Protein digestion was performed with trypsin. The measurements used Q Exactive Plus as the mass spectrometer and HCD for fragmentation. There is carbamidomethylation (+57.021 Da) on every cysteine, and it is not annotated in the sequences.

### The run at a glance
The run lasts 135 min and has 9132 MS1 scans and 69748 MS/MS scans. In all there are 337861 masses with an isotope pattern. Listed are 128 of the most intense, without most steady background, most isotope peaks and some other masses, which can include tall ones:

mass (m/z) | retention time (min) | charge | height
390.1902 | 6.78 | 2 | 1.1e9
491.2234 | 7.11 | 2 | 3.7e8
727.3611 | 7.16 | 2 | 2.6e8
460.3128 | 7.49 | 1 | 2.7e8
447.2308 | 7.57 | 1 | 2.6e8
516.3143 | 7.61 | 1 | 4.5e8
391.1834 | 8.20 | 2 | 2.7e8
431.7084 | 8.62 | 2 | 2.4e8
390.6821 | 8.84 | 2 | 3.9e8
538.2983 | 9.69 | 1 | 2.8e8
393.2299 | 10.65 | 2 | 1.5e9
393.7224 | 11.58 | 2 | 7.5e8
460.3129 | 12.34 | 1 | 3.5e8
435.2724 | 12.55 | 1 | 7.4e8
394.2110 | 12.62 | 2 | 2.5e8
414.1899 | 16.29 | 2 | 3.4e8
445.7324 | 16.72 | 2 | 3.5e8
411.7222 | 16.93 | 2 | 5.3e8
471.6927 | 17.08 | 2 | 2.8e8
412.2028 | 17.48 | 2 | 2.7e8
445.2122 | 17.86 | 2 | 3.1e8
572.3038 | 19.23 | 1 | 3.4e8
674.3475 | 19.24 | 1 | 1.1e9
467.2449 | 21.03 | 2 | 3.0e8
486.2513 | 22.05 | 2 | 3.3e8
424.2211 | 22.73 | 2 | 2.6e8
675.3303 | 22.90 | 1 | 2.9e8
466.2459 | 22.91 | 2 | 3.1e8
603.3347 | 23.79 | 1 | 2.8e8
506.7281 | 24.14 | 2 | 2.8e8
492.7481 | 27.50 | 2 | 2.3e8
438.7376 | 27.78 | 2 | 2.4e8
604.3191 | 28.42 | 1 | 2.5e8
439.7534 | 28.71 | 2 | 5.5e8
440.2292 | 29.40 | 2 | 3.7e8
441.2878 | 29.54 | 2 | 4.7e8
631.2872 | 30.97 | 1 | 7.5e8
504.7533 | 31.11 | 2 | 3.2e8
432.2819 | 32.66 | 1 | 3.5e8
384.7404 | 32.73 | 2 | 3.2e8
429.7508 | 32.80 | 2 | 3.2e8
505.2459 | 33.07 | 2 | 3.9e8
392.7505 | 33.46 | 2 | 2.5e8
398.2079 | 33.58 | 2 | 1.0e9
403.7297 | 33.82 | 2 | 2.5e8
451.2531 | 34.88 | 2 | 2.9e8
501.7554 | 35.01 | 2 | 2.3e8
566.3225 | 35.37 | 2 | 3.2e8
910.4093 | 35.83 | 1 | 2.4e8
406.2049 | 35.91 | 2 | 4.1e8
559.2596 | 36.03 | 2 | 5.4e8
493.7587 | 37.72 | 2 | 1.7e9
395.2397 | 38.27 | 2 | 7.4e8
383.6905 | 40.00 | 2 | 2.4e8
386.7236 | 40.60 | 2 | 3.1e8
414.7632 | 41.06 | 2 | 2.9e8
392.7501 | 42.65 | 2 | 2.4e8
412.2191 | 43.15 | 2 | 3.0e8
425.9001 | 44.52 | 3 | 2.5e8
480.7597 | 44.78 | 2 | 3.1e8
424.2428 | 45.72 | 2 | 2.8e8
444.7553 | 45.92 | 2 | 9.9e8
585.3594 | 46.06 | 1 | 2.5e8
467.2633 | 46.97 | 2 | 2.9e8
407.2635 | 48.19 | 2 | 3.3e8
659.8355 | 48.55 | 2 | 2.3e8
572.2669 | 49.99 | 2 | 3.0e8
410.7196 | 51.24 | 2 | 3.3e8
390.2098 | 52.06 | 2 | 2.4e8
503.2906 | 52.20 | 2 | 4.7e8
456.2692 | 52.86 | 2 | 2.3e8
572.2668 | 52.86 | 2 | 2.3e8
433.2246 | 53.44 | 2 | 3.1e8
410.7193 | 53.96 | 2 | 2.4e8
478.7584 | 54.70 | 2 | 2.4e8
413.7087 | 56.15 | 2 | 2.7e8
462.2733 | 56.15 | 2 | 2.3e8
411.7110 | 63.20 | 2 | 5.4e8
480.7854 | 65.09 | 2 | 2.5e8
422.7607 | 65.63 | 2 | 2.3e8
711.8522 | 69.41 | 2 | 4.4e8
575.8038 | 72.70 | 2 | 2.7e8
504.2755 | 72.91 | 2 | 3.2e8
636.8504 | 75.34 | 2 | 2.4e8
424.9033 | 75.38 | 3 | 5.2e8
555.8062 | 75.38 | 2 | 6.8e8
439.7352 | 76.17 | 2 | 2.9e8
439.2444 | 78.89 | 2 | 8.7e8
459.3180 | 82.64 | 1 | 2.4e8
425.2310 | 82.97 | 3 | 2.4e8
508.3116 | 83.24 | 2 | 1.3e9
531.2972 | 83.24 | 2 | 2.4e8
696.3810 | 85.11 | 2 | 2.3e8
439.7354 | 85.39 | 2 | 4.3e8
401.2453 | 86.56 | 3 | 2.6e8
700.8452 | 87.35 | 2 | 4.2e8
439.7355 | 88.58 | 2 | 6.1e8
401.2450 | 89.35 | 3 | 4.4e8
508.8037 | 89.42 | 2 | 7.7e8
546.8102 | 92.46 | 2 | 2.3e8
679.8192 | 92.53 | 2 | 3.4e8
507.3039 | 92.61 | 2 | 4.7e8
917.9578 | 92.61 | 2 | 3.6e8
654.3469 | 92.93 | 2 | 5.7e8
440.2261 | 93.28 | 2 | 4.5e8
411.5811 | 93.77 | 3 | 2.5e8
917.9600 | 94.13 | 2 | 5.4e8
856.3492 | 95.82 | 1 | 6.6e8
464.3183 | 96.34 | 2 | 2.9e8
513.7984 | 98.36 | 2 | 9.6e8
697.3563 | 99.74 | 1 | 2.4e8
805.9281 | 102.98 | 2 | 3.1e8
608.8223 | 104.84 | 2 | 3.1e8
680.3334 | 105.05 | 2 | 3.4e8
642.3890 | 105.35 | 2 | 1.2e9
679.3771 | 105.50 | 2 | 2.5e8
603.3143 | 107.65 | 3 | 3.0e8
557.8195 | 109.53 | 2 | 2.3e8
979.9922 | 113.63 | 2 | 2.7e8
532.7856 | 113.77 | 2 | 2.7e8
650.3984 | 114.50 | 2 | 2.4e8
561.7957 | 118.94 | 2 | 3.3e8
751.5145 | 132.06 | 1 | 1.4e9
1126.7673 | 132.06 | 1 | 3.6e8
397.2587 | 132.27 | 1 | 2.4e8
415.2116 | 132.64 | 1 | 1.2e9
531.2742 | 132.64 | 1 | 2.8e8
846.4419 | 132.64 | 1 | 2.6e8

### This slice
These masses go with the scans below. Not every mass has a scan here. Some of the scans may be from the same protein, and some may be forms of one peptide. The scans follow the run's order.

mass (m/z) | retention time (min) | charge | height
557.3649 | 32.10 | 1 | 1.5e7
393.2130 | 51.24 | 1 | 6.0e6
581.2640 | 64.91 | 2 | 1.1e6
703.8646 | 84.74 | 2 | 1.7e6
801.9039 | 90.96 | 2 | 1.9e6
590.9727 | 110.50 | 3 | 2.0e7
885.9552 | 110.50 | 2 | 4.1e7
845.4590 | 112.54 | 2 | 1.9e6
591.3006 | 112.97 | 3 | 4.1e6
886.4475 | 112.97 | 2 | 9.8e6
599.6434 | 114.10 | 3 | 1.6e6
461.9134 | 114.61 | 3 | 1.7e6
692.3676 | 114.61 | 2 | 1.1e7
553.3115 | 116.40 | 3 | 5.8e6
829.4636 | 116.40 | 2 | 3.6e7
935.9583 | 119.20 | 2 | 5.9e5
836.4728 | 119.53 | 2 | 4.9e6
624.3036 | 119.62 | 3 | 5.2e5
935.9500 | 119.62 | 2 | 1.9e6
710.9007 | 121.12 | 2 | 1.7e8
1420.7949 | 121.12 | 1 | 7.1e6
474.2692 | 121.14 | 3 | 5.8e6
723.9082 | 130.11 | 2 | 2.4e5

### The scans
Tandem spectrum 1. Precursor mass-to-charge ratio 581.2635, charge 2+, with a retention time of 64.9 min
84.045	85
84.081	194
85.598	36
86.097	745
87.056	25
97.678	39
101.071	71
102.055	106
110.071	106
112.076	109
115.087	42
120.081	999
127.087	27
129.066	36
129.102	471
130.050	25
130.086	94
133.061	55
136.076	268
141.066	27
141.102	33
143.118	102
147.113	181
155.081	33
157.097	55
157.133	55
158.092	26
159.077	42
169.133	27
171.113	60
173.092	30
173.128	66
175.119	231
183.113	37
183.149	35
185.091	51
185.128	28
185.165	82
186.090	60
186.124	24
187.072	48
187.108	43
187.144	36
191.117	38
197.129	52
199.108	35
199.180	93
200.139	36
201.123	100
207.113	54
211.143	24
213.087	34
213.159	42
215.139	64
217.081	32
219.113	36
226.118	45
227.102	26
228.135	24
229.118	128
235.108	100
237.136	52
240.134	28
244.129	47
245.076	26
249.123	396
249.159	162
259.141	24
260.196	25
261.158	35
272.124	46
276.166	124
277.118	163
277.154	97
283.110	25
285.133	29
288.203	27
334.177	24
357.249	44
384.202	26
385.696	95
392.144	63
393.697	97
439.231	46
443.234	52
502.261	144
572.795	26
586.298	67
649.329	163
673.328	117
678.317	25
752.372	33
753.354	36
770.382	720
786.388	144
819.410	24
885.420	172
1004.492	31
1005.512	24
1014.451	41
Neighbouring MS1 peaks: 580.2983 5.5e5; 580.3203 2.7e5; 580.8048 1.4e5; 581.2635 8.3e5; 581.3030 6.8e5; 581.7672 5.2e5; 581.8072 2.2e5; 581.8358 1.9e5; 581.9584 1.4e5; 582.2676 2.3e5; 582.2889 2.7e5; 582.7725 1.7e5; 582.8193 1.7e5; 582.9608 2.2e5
First choice: FEDPSFYTR
How sure: almost certain
Marked peaks: 84.045 [E-H2O immonium], 102.055 [E immonium], 120.081 [F immonium], 136.076 [Y immonium], 158.092 [y1-NH3], 175.119 [y1], 249.123 [a2], 259.141 [y2-NH3], 276.166 [y2], 277.118 [b2], 385.696 [y6 2+], 392.144 [b3], 439.231 [y3], 586.298 [y4], 673.328 [y5], 752.372 [y6-H2O], 753.354 [y6-NH3], 770.382 [y6], 1014.451 [y8]

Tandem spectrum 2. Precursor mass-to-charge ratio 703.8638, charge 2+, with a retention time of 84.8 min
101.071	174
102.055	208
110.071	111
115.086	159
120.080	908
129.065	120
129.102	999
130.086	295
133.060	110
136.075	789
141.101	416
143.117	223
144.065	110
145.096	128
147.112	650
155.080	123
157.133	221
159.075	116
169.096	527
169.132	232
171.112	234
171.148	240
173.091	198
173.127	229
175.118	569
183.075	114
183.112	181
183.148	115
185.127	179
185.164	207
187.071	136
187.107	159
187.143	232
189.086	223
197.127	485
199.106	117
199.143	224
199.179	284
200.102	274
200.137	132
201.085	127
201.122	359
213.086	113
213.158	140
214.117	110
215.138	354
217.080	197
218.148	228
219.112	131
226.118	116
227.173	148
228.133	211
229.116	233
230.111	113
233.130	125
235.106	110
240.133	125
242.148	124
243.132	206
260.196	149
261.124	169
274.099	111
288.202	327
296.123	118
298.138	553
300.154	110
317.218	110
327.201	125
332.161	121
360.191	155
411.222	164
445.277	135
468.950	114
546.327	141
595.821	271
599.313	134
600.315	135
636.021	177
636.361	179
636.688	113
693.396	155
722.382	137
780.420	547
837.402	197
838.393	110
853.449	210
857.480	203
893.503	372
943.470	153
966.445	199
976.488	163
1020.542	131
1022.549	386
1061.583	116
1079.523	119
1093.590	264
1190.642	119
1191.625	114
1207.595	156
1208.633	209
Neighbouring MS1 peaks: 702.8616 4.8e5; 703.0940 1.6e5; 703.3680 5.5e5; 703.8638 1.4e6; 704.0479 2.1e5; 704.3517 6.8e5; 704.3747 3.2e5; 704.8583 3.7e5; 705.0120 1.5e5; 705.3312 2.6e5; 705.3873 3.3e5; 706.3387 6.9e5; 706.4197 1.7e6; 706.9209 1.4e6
First choice: DTPAELSFTQVAK
How sure: almost certain
Marked peaks: 101.071 [Q immonium], 102.055 [E immonium], 120.080 [F immonium], 129.102 [y1-H2O], 130.086 [y1-NH3], 147.112 [y1], 189.086 [a2], 200.137 [y2-H2O], 201.122 [y2-NH3], 217.080 [b2], 218.148 [y2], 296.123 [b3-H2O], 298.138 [int PAE], 317.218 [y3], 411.222 [int PAEL], 445.277 [y4], 546.327 [y5], 595.821 [y11 2+], 693.396 [y6], 780.420 [y7], 893.503 [y8], 1022.549 [y9], 1093.590 [y10], 1190.642 [y11]

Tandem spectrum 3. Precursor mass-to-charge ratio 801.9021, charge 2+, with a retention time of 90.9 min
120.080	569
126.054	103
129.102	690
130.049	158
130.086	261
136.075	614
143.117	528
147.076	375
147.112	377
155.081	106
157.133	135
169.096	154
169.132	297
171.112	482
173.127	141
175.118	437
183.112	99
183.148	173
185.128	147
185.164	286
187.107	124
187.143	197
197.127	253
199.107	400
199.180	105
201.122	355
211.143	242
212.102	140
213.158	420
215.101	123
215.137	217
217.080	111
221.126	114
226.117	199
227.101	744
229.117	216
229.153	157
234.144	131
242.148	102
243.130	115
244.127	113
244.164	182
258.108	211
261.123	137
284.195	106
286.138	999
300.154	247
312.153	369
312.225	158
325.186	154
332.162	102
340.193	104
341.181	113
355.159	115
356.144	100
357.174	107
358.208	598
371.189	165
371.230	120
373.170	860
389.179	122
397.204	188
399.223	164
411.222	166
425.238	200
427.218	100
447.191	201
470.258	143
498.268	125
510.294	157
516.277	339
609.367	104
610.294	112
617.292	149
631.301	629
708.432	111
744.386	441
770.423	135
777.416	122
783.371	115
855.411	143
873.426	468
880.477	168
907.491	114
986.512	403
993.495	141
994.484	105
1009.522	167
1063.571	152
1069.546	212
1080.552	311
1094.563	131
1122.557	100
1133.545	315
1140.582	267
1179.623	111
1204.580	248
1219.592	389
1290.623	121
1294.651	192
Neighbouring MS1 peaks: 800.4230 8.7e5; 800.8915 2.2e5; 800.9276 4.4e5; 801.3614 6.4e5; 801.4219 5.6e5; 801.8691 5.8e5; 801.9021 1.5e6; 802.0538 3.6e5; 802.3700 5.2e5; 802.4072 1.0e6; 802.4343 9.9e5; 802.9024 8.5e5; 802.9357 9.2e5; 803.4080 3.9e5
First choice: LDQLM[Oxidation]IELDGTPNK
How sure: almost certain
Marked peaks: 129.102 [y1-H2O], 130.086 [y1-NH3], 147.112 [y1], 201.122 [a2], 229.117 [b2], 244.127 [y2-NH3], 286.138 [int LDG], 341.181 [y3-NH3], 357.174 [b3], 358.208 [y3], 470.258 [b4], 498.268 [y5-H2O], 516.277 [y5], 617.292 [b5], 631.301 [y6], 744.386 [y7], 855.411 [y8-H2O], 873.426 [y8], 986.512 [y9], 1069.546 [y10-CH4SO], 1080.552 [b10-CH4SO], 1133.545 [y10]

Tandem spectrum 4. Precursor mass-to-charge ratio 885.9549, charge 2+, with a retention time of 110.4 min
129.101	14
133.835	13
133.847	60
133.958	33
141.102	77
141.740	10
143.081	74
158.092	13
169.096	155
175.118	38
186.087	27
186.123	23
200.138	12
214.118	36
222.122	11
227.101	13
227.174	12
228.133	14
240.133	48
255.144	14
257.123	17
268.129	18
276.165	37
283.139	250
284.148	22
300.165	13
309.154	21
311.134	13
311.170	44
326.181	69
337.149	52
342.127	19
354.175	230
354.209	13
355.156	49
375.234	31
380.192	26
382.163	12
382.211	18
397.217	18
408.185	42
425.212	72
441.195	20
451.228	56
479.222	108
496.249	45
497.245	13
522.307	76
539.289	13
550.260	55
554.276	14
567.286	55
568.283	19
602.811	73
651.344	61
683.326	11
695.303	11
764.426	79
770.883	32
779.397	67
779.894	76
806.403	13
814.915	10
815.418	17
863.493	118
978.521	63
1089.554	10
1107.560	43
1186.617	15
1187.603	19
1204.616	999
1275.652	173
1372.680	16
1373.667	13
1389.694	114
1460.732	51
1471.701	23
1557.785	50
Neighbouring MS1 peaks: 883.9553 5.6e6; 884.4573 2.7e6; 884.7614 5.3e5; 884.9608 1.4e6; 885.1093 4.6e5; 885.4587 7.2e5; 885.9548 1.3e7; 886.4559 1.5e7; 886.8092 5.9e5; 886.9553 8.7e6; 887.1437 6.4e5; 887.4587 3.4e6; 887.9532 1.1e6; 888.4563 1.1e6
First choice: AAAPANAPEDVIEFVTR
How sure: almost certain
Marked peaks: 141.102 [int AP-CO], 143.081 [b2], 158.092 [y1-NH3], 169.096 [int AP], 175.118 [y1], 186.087 [int AN], 186.123 [a3], 214.118 [b3], 227.101 [int PE], 240.133 [int AAP], 257.123 [int ANA], 276.165 [y2], 283.139 [int PAN], 311.170 [b4], 342.127 [int PED], 354.175 [int APAN], 375.234 [y3], 382.211 [b5], 441.195 [int PEDV], 451.228 [int PANAP], 479.222 [b6-NH3], 496.249 [b6], 522.307 [y4], 539.289 [a7], 550.260 [b7-NH3], 554.276 [int PEDVI], 567.286 [b7], 602.811 [y10 2+], 651.344 [y5], 683.326 [int PEDVIE], 764.426 [y6], 770.883 [y14-NH3 2+], 779.397 [y14 2+], 779.894 [y14 2+ 13C], 806.403 [y15-NH3 2+], 814.915 [y15 2+], 815.418 [y15 2+ 13C], 863.493 [y7], 978.521 [y8], 1089.554 [y9-H2O], 1107.560 [y9], 1204.616 [y10], 1275.652 [y11], 1372.680 [y12-NH3], 1389.694 [y12], 1460.732 [y13], 1557.785 [y14]

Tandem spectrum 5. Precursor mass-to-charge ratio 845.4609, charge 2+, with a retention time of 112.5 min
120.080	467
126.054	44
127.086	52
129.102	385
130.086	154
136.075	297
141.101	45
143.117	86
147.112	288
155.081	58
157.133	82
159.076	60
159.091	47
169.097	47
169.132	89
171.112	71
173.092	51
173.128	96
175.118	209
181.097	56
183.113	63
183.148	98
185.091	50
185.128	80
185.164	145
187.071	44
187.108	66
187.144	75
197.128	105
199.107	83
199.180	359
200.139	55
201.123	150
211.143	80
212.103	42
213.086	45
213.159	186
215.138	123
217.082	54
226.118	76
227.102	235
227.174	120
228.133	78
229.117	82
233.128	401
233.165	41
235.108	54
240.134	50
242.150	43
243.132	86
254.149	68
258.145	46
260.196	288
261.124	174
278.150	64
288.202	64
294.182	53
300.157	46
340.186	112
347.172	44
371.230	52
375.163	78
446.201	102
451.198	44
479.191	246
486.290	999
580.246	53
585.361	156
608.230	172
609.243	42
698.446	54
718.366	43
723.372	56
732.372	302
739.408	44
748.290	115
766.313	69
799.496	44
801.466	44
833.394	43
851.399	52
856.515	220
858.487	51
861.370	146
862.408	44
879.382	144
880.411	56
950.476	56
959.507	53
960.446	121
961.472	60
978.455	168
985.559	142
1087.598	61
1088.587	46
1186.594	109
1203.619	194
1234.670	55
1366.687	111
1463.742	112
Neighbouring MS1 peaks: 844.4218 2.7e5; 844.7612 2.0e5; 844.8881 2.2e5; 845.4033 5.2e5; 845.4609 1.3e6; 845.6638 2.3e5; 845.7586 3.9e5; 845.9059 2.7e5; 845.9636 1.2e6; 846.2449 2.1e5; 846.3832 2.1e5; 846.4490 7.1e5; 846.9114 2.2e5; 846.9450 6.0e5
First choice: LLPYW[Dioxidation]EGTIVPEIK
How sure: highly likely
Marked peaks: 129.102 [y1-H2O], 130.086 [y1-NH3], 136.075 [Y immonium], 147.112 [y1], 159.091 [W immonium], 199.180 [a2], 227.174 [b2], 260.196 [y2], 340.186 [int PEI], 371.230 [y3-H2O], 479.191 [int PYW[Dioxidation]], 486.290 [y4], 585.361 [y5], 608.230 [int PYW[Dioxidation]E], 698.446 [y6], 723.372 [y12-H2O 2+], 732.372 [y12 2+], 799.496 [y7], 856.515 [y8], 985.559 [y9], 1186.594 [b10-H2O], 1203.619 [y10], 1366.687 [y11], 1463.742 [y12]

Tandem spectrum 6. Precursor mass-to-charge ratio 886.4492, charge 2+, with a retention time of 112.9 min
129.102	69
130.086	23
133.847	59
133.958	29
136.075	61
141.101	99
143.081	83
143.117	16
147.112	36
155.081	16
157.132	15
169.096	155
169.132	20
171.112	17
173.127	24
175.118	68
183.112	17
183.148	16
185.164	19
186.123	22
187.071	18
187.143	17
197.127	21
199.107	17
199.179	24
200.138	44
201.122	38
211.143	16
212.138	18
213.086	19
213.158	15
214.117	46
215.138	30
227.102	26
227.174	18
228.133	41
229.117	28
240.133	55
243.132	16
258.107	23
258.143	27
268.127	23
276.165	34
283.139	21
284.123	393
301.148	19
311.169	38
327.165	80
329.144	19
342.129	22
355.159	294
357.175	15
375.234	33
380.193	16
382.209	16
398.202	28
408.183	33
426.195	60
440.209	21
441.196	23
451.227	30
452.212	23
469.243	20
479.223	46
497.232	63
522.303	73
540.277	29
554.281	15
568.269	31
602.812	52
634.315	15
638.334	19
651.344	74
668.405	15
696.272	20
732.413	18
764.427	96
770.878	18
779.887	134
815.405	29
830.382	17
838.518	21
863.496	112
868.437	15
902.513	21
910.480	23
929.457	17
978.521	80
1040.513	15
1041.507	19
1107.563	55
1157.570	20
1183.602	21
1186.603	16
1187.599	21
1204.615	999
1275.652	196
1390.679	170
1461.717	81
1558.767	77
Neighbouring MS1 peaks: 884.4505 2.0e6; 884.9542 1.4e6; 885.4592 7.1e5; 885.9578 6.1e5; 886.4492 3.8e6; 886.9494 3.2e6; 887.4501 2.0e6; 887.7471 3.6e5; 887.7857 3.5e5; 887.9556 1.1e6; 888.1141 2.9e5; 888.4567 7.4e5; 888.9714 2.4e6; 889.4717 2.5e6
Relative to scan 4, the neutral mass is about 0.99 Da heavier. The peaks in common include scan 4's y5, y6, y7, y8, y9, y10, y10 2+ and y11. Shifted by that mass: scan 4's b6 to 497.232, b7 to 568.269, y12 to 1390.679, y13 to 1461.717, y14 to 1558.767.
First choice: AAAPAN[Deamidated]APEDVIEFVTR
How sure: almost certain
Marked peaks: 141.101 [int AP-CO], 143.081 [b2], 169.096 [int AP], 173.127 [int VT-CO], 175.118 [y1], 183.112 [int VT-H2O], 185.164 [int VI-CO], 186.123 [a3], 187.071 [int AN[Deamidated]], 199.107 [int PE-CO], 201.122 [int VT], 213.158 [int VI], 214.117 [b3], 215.138 [int IE-CO], 227.102 [int PE], 240.133 [int AAP], 243.132 [int IE], 258.107 [int AN[Deamidated]A], 276.165 [y2], 284.123 [int PAN[Deamidated]], 311.169 [b4], 342.129 [int PED], 355.159 [int APAN[Deamidated]], 375.234 [y3], 382.209 [b5], 441.196 [int PEDV], 452.212 [int PAN[Deamidated]AP], 479.223 [b6-H2O], 497.232 [b6], 522.303 [y4], 540.277 [a7], 554.281 [y9 2+], 568.269 [b7], 602.812 [y10 2+], 634.315 [y5-NH3], 638.334 [y11 2+], 651.344 [y5], 764.427 [y6], 770.878 [y14-H2O 2+], 779.887 [y14 2+], 815.405 [y15 2+], 863.496 [y7], 978.521 [y8], 1107.563 [y9], 1186.603 [y10-H2O], 1187.599 [y10-NH3], 1204.615 [y10], 1275.652 [y11], 1390.679 [y12], 1461.717 [y13], 1558.767 [y14]

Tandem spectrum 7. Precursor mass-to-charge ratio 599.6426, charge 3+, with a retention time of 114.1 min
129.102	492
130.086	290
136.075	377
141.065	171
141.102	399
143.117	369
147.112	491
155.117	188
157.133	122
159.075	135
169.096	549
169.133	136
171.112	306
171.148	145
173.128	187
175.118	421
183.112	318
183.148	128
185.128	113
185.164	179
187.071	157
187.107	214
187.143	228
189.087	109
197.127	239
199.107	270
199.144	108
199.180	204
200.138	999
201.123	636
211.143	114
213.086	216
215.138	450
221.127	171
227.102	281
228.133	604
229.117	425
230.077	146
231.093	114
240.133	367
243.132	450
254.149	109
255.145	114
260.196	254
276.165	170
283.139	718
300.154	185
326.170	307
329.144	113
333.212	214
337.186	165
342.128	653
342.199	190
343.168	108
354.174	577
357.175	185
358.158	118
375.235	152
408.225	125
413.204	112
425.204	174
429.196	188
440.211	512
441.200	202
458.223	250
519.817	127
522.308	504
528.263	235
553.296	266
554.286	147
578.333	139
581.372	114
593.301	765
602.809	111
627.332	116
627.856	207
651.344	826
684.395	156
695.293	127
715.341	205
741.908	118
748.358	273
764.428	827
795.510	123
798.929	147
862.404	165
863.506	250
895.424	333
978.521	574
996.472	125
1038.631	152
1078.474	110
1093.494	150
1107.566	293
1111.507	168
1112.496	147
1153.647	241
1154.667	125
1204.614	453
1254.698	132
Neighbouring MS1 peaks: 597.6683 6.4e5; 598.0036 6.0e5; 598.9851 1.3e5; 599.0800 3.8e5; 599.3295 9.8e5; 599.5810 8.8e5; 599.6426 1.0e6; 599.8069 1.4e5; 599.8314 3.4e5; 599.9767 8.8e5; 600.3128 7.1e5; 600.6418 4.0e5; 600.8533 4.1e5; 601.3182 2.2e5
Compared with scan 4, this peptide measures about 26.01 Da heavier. Recurring here: scan 4's y3, y4, y5, y6, y8, y9, y10 and y10 2+. Moved by the same mass: scan 4's b2 to 169.096, b3 to 240.133, b4 to 337.186, b5 to 408.225, b7 to 593.301.
First choice: [Delta:H(2)C(2)]-AAAPANAPEDVIEFVTR
How sure: highly likely
Marked peaks: 141.102 [a2], 169.096 [b2], 175.118 [y1], 240.133 [b3], 276.165 [y2], 283.139 [int PAN], 337.186 [b4], 342.128 [int PED], 342.199 [int VIE], 354.174 [int APAN], 375.235 [y3], 408.225 [b5], 441.200 [int PEDV], 522.308 [y4], 554.286 [y9 2+], 593.301 [b7], 602.809 [y10 2+], 651.344 [y5], 764.428 [y6], 978.521 [y8], 1107.566 [y9], 1204.614 [y10]

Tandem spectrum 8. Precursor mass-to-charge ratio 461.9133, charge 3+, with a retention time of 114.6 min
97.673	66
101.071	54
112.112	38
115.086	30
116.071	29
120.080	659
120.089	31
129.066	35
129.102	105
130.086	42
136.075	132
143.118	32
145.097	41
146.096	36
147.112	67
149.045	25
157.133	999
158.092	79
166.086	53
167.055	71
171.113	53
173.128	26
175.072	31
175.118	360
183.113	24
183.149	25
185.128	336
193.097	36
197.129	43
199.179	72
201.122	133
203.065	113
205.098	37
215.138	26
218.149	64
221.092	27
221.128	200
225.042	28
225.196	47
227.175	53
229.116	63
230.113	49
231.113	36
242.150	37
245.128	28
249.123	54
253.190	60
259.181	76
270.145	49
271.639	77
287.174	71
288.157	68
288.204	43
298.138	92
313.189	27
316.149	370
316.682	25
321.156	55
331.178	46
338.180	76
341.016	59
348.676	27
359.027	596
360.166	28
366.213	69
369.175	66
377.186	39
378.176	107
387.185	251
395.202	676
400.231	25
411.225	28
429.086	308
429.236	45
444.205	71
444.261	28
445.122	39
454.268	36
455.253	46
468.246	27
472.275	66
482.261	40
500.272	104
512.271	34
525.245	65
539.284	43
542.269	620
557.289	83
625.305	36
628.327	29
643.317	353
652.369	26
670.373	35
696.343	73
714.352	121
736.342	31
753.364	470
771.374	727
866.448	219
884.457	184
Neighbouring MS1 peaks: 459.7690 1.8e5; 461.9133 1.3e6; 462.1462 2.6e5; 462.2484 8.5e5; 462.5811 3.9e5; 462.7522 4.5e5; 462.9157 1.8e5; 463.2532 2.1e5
First choice: ALSDILGATFGYR
How sure: almost certain
Marked peaks: 101.071 [int GA-CO], 120.080 [F immonium], 129.066 [int GA], 136.075 [Y immonium], 143.118 [int LG-CO], 157.133 [a2], 158.092 [y1-NH3], 171.113 [int LG], 173.128 [int LS-CO], 175.072 [int SD-CO], 175.118 [y1], 183.113 [int LS-H2O], 185.128 [b2], 193.097 [int GY-CO], 199.179 [int IL-CO], 201.122 [int LS], 203.065 [int SD], 205.098 [int FG], 221.092 [int GY], 221.128 [int TF-CO], 227.175 [int IL], 229.116 [int DI], 230.113 [int GAT], 231.113 [int TF-H2O], 242.150 [int LGA], 249.123 [int TF], 271.639 [y4 2+], 298.138 [int LSD-H2O], 316.149 [int LSD], 321.156 [y2-NH3], 338.180 [y2], 348.676 [y6-H2O 2+], 369.175 [b4-H2O], 377.186 [y7-H2O 2+], 378.176 [y3-NH3], 387.185 [b4], 395.202 [y3], 429.236 [int LSDI], 472.275 [a5], 482.261 [b5-H2O], 500.272 [b5], 525.245 [y4-NH3], 542.269 [y4], 625.305 [y5-H2O], 643.317 [y5], 652.369 [b7-H2O], 670.373 [b7], 696.343 [y6-H2O], 714.352 [y6], 753.364 [y7-H2O], 771.374 [y7], 866.448 [y8-H2O], 884.457 [y8]

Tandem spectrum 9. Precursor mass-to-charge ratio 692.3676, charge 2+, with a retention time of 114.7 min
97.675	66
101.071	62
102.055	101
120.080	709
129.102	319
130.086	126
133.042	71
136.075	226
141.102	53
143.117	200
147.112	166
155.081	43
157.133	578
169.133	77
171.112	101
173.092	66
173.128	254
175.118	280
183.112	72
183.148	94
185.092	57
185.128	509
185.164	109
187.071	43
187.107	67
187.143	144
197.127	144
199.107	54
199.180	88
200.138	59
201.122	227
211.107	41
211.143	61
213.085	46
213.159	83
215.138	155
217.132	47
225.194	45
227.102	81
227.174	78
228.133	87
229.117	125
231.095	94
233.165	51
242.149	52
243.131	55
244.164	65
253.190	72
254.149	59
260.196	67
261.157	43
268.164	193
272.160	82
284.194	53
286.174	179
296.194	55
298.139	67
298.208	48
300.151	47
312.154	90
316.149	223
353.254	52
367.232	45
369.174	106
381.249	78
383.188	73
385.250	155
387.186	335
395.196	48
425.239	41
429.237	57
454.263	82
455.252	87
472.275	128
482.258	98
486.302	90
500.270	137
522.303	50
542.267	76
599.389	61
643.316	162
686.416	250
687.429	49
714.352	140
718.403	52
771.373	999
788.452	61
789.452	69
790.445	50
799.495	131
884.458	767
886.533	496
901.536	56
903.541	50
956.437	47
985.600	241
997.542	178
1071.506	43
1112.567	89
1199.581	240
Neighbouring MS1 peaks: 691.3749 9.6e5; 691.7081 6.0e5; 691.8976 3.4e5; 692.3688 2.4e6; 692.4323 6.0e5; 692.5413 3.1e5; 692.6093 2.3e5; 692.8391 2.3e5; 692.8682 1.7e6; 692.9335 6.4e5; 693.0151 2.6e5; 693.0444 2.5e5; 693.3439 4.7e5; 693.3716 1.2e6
Same neutral mass as scan 8, at another charge and at about the same time. Shared peaks include scan 8's b4, b5, y1, y4, y5, y6, y7 and y8.
First choice: ALSDILGATFGYR
How sure: almost certain
Marked peaks: 120.080 [F immonium], 136.075 [Y immonium], 143.117 [int LG-CO], 155.081 [int AT-H2O], 157.133 [a2], 171.112 [int LG], 173.092 [int AT], 173.128 [int LS-CO], 175.118 [y1], 183.112 [int LS-H2O], 185.128 [b2], 199.180 [int IL-CO], 201.122 [int LS], 227.174 [int IL], 229.117 [int DI], 242.149 [int LGA], 244.164 [a3], 254.149 [b3-H2O], 272.160 [b3], 284.194 [int ILG], 298.139 [int LSD-H2O], 316.149 [int LSD], 369.174 [b4-H2O], 387.186 [b4], 472.275 [a5], 482.258 [b5-H2O], 500.270 [b5], 542.267 [y4], 643.316 [y5], 714.352 [y6], 771.373 [y7], 884.458 [y8], 997.542 [y9], 1112.567 [y10]

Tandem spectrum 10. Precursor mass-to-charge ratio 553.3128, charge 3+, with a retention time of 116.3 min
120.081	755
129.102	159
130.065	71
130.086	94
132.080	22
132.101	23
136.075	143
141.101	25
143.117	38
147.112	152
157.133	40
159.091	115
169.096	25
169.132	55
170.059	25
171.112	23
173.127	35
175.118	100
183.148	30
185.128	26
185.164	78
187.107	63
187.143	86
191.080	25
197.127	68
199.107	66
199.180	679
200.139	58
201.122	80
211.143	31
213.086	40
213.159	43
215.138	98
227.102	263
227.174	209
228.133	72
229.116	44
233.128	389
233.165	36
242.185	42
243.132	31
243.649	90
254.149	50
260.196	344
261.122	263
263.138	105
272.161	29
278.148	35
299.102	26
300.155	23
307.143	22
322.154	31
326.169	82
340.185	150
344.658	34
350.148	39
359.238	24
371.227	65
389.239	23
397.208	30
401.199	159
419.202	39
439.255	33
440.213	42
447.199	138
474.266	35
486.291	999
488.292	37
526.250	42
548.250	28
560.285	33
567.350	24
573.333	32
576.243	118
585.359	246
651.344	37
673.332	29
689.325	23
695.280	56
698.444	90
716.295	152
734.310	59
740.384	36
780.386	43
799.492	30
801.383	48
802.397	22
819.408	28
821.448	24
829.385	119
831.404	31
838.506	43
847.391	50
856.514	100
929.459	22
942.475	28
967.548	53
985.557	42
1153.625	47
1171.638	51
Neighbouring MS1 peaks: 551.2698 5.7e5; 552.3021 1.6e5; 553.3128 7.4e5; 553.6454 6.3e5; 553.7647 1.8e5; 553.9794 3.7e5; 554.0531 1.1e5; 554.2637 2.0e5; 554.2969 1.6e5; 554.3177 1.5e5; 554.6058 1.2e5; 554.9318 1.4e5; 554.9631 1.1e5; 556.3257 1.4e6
Relative to scan 5, the neutral mass is about 31.99 Da lighter. Recurring here: that scan's y1, y2, y4, y5, y6, y7, y8 and y9. Moved by the same mass: scan 5's y10 to 1171.638.
First choice: LLPYWEGTIVPEIK
How sure: almost certain
Marked peaks: 129.102 [y1-H2O], 130.086 [y1-NH3], 136.075 [Y immonium], 147.112 [y1], 159.091 [W immonium], 199.180 [a2], 227.174 [b2], 242.185 [y2-H2O], 243.649 [y4 2+], 254.149 [int GTI-H2O], 260.196 [y2], 272.161 [int GTI], 326.169 [int VPE], 340.185 [int PEI], 371.227 [y3-H2O], 389.239 [y3], 401.199 [int EGTI], 439.255 [int IVPE], 447.199 [int PYW], 486.291 [y4], 560.285 [int LPYW], 567.350 [y5-H2O], 576.243 [int PYWE], 585.359 [y5], 698.444 [y6], 734.310 [int PYWEGT], 799.492 [y7], 838.506 [y8-H2O], 856.514 [y8], 942.475 [b8-H2O], 967.548 [y9-H2O], 985.557 [y9], 1153.625 [y10-H2O], 1171.638 [y10]

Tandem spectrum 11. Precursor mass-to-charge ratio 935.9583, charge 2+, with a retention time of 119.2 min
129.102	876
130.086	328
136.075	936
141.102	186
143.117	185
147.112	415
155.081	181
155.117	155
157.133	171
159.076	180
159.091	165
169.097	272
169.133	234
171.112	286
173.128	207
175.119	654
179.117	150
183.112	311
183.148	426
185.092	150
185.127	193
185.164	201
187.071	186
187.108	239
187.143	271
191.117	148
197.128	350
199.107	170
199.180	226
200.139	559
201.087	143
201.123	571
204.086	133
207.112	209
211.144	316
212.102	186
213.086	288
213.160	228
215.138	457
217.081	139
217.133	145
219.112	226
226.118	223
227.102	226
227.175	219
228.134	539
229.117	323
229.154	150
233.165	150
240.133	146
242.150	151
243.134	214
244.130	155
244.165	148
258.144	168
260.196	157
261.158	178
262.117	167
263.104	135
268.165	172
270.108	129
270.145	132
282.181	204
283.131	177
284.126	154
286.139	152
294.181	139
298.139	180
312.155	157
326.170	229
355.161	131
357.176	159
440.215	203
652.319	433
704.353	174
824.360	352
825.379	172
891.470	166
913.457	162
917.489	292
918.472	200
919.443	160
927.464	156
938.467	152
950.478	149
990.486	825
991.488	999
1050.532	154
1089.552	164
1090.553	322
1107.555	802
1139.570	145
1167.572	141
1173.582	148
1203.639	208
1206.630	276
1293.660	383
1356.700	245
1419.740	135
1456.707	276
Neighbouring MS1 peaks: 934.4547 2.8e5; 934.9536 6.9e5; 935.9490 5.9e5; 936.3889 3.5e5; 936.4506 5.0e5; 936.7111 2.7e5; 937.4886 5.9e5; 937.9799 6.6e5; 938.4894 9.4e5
First choice: LNDAYSVGLLGDWGSFR isolated at M+1
How sure: highly likely
Other candidates: LN[Deamidated]DAYSVGLLGDWGSFR [less likely]
Either deamidation, or the instrument picked a heavier isotope.
Marked peaks, assuming the first: 136.075 [Y immonium], 159.091 [W immonium], 175.119 [y1], 200.139 [a2], 226.118 [int SVG-H2O], 228.134 [b2], 244.130 [int SVG], 286.139 [int LGD], 652.319 [y5], 824.360 [y7], 919.443 [y8-H2O], 1050.532 [y9], 1089.552 [y10-H2O], 1090.553 [y10-H2O 13C], 1107.555 [y10], 1206.630 [y11], 1293.660 [y12], 1456.707 [y13]

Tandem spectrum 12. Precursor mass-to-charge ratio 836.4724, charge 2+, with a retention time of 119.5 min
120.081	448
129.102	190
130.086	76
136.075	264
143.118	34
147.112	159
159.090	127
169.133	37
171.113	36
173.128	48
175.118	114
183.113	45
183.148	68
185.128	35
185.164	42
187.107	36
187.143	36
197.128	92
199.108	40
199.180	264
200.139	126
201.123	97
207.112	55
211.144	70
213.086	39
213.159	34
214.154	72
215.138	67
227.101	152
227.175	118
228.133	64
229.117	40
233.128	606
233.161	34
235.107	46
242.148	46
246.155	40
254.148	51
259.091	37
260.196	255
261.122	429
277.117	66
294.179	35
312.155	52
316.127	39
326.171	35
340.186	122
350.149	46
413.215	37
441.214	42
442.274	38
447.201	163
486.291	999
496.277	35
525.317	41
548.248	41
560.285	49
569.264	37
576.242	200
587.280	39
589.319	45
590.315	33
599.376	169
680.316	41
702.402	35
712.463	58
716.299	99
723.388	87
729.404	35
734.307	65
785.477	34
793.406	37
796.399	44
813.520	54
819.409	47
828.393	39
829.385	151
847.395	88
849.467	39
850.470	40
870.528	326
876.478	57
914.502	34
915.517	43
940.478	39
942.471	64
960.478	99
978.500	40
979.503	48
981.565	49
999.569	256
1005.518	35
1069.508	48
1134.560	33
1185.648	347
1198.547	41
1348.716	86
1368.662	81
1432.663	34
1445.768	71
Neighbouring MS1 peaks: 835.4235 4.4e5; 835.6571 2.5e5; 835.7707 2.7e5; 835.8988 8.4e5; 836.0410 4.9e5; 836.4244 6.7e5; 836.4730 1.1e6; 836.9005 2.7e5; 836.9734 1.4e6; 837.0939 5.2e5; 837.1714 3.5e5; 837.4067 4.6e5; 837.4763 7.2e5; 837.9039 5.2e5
First choice: none found

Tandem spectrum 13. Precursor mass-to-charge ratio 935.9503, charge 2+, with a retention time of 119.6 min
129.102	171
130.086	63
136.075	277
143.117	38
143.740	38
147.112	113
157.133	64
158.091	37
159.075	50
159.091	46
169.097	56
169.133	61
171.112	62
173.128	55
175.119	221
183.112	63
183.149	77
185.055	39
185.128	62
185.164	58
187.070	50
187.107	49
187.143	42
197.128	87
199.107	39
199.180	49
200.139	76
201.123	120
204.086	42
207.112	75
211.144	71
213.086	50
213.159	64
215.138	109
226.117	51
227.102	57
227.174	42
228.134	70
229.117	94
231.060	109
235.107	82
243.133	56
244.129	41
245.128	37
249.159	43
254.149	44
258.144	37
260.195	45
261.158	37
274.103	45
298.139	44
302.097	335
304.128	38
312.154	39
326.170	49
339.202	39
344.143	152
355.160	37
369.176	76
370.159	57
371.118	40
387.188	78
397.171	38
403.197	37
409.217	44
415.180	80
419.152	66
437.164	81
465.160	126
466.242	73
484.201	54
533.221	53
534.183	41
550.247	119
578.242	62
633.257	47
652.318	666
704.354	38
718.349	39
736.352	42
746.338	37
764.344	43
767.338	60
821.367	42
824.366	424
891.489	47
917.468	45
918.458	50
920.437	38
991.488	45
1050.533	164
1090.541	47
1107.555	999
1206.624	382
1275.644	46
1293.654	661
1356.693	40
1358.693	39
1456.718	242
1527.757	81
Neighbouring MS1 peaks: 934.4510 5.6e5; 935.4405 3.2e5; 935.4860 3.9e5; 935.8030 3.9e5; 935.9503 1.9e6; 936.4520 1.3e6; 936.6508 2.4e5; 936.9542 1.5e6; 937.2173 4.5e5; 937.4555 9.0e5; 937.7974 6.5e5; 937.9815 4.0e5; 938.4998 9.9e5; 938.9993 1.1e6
First choice: LN[Deamidated]DAYSVGLLGDWGSFR
How sure: almost certain
Marked peaks: 136.075 [Y immonium], 143.117 [int GL-CO], 158.091 [y1-NH3], 159.075 [int DA-CO], 159.091 [W immonium], 169.097 [int SV-H2O], 171.112 [int GL], 175.119 [y1], 187.070 [int DA], 187.107 [int SV], 199.180 [int LL-CO], 201.123 [a2], 207.112 [int AY-CO], 226.117 [int SVG-H2O], 227.174 [int LL], 229.117 [b2], 231.060 [int N[Deamidated]D], 235.107 [int AY], 244.129 [int SVG], 302.097 [int N[Deamidated]DA], 344.143 [b3], 387.188 [a4], 397.171 [b4-H2O], 409.217 [y3], 415.180 [b4], 437.164 [int DAYS], 465.160 [int N[Deamidated]DAY], 466.242 [y4], 550.247 [a5], 578.242 [b5], 652.318 [y5], 736.352 [a7], 746.338 [b7-H2O], 764.344 [b7], 767.338 [y6], 821.367 [b8], 824.366 [y7], 1050.533 [y9], 1107.555 [y10], 1206.624 [y11], 1275.644 [y12-H2O], 1293.654 [y12], 1456.718 [y13], 1527.757 [y14]

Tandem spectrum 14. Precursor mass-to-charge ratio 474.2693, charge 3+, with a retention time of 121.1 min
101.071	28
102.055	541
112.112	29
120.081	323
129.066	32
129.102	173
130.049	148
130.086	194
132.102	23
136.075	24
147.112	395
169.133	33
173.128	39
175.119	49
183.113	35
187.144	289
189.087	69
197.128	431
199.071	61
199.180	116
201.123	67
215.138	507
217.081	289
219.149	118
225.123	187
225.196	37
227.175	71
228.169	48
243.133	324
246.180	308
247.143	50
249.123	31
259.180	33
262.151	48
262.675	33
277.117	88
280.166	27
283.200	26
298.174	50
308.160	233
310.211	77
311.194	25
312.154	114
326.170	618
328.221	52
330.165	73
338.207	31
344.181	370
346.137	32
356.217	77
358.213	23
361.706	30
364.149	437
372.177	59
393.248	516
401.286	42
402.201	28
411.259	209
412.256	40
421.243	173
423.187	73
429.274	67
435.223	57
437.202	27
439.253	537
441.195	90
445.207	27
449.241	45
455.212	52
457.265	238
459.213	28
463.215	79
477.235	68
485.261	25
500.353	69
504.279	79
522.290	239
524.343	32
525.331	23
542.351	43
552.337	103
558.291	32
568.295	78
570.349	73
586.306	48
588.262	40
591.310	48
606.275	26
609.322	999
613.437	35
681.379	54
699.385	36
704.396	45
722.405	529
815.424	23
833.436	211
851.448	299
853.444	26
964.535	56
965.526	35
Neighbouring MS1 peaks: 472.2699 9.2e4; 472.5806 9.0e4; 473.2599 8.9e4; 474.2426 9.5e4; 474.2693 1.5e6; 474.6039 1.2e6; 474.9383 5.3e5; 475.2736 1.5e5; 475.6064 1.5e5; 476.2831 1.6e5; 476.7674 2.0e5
First choice: ELTLIELSEFVK
How sure: almost certain
Marked peaks: 102.055 [a1], 120.081 [F immonium], 129.102 [y1-H2O], 130.086 [y1-NH3], 147.112 [y1], 173.128 [int LS-CO], 183.113 [int LS-H2O], 189.087 [int SE-CO], 197.128 [y3 2+], 199.071 [int SE-H2O], 199.180 [int LI-CO], 201.123 [int LS], 215.138 [a2], 217.081 [int SE], 219.149 [int FV-CO], 225.123 [b2-H2O], 227.175 [int LI], 228.169 [y2-H2O], 243.133 [b2], 246.180 [y2], 247.143 [int FV], 249.123 [int EF-CO], 277.117 [int EF], 310.211 [int LTL-H2O], 312.154 [int ELS-H2O], 326.170 [b3-H2O], 328.221 [int LTL], 330.165 [int ELS], 338.207 [int LIE-H2O], 344.181 [b3], 346.137 [int SEF-H2O], 356.217 [int LIE], 361.706 [y6 2+], 364.149 [int SEF], 393.248 [y3], 439.253 [b4-H2O], 457.265 [b4], 463.215 [int SEFV], 477.235 [int LSEF], 504.279 [y4-H2O], 522.290 [y4], 542.351 [a5], 552.337 [b5-H2O], 570.349 [b5], 591.310 [y5-H2O], 609.322 [y5], 681.379 [b6-H2O], 699.385 [b6], 704.396 [y6-H2O], 722.405 [y6], 833.436 [y7-H2O], 851.448 [y7], 964.535 [y8]

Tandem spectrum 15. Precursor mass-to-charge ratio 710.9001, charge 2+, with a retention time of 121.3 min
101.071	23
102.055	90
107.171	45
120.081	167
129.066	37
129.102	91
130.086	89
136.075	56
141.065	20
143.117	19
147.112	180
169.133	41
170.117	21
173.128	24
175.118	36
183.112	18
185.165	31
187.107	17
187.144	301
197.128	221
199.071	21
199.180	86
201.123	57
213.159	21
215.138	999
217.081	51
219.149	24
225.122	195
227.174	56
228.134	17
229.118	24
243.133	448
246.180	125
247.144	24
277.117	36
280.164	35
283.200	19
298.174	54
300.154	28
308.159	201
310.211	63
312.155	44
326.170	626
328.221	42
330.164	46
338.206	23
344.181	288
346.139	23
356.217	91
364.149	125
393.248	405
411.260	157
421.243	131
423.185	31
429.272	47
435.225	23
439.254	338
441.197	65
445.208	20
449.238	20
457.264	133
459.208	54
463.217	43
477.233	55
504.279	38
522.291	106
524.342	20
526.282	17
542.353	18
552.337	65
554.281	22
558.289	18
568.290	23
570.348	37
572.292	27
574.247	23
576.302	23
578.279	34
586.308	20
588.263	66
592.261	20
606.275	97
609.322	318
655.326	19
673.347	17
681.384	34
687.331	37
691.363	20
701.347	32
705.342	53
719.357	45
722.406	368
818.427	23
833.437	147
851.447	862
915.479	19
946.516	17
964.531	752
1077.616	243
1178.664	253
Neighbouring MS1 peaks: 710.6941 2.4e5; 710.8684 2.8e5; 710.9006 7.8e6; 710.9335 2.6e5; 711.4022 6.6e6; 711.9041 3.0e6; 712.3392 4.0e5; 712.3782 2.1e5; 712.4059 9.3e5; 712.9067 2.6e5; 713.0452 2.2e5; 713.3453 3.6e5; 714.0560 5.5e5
The same neutral mass as scan 14, at another charge and at about the same time. Shared peaks include that scan's y1, y2, y3, y4, y5, y6, y7 and y8.
First choice: ELTLIELSEFVK
How sure: almost certain
Marked peaks: 102.055 [a1], 120.081 [F immonium], 129.102 [y1-H2O], 130.086 [y1-NH3], 147.112 [y1], 173.128 [int LS-CO], 183.112 [int LS-H2O], 199.071 [int SE-H2O], 199.180 [int LI-CO], 201.123 [int LS], 215.138 [a2], 217.081 [int SE], 219.149 [int FV-CO], 225.122 [b2-H2O], 227.174 [int LI], 243.133 [b2], 246.180 [y2], 247.144 [int FV], 277.117 [int EF], 310.211 [int LTL-H2O], 312.155 [int ELS-H2O], 326.170 [b3-H2O], 328.221 [int LTL], 330.164 [int ELS], 338.206 [int LIE-H2O], 344.181 [b3], 346.139 [int SEF-H2O], 356.217 [int LIE], 364.149 [int SEF], 393.248 [y3], 429.272 [a4], 439.254 [b4-H2O], 457.264 [b4], 459.208 [int ELSE], 463.217 [int SEFV], 477.233 [int LSEF], 504.279 [y4-H2O], 522.291 [y4], 542.353 [a5], 552.337 [b5-H2O], 570.348 [b5], 609.322 [y5], 681.384 [b6-H2O], 722.406 [y6], 833.437 [y7-H2O], 851.447 [y7], 946.516 [y8-H2O], 964.531 [y8], 1077.616 [y9], 1178.664 [y10]

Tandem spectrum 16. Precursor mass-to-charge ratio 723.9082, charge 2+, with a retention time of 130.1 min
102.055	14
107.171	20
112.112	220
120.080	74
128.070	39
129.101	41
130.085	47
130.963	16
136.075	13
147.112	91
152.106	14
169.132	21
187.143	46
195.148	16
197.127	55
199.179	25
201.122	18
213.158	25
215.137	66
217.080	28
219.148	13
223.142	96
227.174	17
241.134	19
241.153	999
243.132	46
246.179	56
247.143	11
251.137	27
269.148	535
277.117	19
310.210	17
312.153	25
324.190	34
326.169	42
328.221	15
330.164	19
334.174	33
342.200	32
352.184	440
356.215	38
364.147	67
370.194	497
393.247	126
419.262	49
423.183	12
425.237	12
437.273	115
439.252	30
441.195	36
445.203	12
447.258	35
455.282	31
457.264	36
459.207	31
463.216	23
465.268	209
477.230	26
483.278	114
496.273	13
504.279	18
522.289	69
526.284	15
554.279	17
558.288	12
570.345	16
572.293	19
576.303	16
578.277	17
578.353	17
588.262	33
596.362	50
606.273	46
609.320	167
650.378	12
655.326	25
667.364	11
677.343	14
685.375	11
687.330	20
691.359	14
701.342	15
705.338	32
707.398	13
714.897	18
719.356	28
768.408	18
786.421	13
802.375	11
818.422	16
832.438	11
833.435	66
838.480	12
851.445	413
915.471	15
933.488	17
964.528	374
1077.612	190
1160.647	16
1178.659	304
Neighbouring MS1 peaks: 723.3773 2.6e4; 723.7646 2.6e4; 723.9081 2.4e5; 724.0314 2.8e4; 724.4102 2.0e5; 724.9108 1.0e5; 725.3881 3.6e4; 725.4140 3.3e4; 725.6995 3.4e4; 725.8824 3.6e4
Relative to scan 14, the neutral mass is about 26.02 Da heavier. The peaks in common include that scan's y1, y2, y3, y4, y5, y7 and y8. Shifted by that mass: scan 14's b2 to 269.148, b3 to 370.194, b4 to 483.278, b5 to 596.362.
First choice: [Delta:H(2)C(2)]-ELTLIELSEFVK
How sure: highly likely
Marked peaks: 102.055 [E immonium], 120.080 [F immonium], 128.070 [a1], 129.101 [y1-H2O], 130.085 [y1-NH3], 147.112 [y1], 187.143 [int LT-CO], 197.127 [int LT-H2O], 199.179 [int LI-CO], 201.122 [int LS], 215.137 [int LT], 217.080 [int SE], 219.148 [int FV-CO], 227.174 [int LI], 241.153 [a2], 243.132 [int IE], 246.179 [y2], 247.143 [int FV], 251.137 [b2-H2O], 269.148 [b2], 277.117 [int EF], 310.210 [int LTL-H2O], 312.153 [int ELS-H2O], 328.221 [int LTL], 330.164 [int ELS], 342.200 [a3], 352.184 [b3-H2O], 356.215 [int LIE], 364.147 [int SEF], 370.194 [b3], 393.247 [y3], 455.282 [a4], 457.264 [int TLIE], 459.207 [int ELSE], 463.216 [int SEFV], 465.268 [b4-H2O], 477.230 [int LSEF], 483.278 [b4], 504.279 [y4-H2O], 522.289 [y4], 578.353 [b5-H2O], 596.362 [b5], 609.320 [y5], 707.398 [b6-H2O], 714.897 [precursor-H2O 2+], 833.435 [y7-H2O], 838.480 [b7], 851.445 [y7], 964.528 [y8], 1077.612 [y9], 1160.647 [y10-H2O], 1178.659 [y10]

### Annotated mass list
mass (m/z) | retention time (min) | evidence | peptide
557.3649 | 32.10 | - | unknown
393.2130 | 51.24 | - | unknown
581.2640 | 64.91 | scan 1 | FEDPSFYTR
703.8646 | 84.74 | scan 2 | DTPAELSFTQVAK
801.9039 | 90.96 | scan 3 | LDQLM[Oxidation]IELDGTPNK
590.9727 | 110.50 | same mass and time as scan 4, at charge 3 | AAAPANAPEDVIEFVTR
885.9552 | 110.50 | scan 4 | AAAPANAPEDVIEFVTR
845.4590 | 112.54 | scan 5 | LLPYW[Dioxidation]EGTIVPEIK
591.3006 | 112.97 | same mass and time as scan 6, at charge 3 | AAAPAN[Deamidated]APEDVIEFVTR
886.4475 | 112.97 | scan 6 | AAAPAN[Deamidated]APEDVIEFVTR
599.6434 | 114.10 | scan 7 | [Delta:H(2)C(2)]-AAAPANAPEDVIEFVTR
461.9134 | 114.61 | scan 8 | ALSDILGATFGYR
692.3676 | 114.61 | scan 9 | ALSDILGATFGYR
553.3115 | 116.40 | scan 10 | LLPYWEGTIVPEIK
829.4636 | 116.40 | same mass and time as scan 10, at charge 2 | LLPYWEGTIVPEIK
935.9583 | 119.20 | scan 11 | LNDAYSVGLLGDWGSFR isolated at M+1
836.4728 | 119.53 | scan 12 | unknown
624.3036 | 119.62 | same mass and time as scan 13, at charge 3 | LN[Deamidated]DAYSVGLLGDWGSFR
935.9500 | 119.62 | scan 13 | LN[Deamidated]DAYSVGLLGDWGSFR
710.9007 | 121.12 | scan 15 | ELTLIELSEFVK
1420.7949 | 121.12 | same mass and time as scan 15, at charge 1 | ELTLIELSEFVK
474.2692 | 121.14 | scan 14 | ELTLIELSEFVK
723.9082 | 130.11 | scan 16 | [Delta:H(2)C(2)]-ELTLIELSEFVK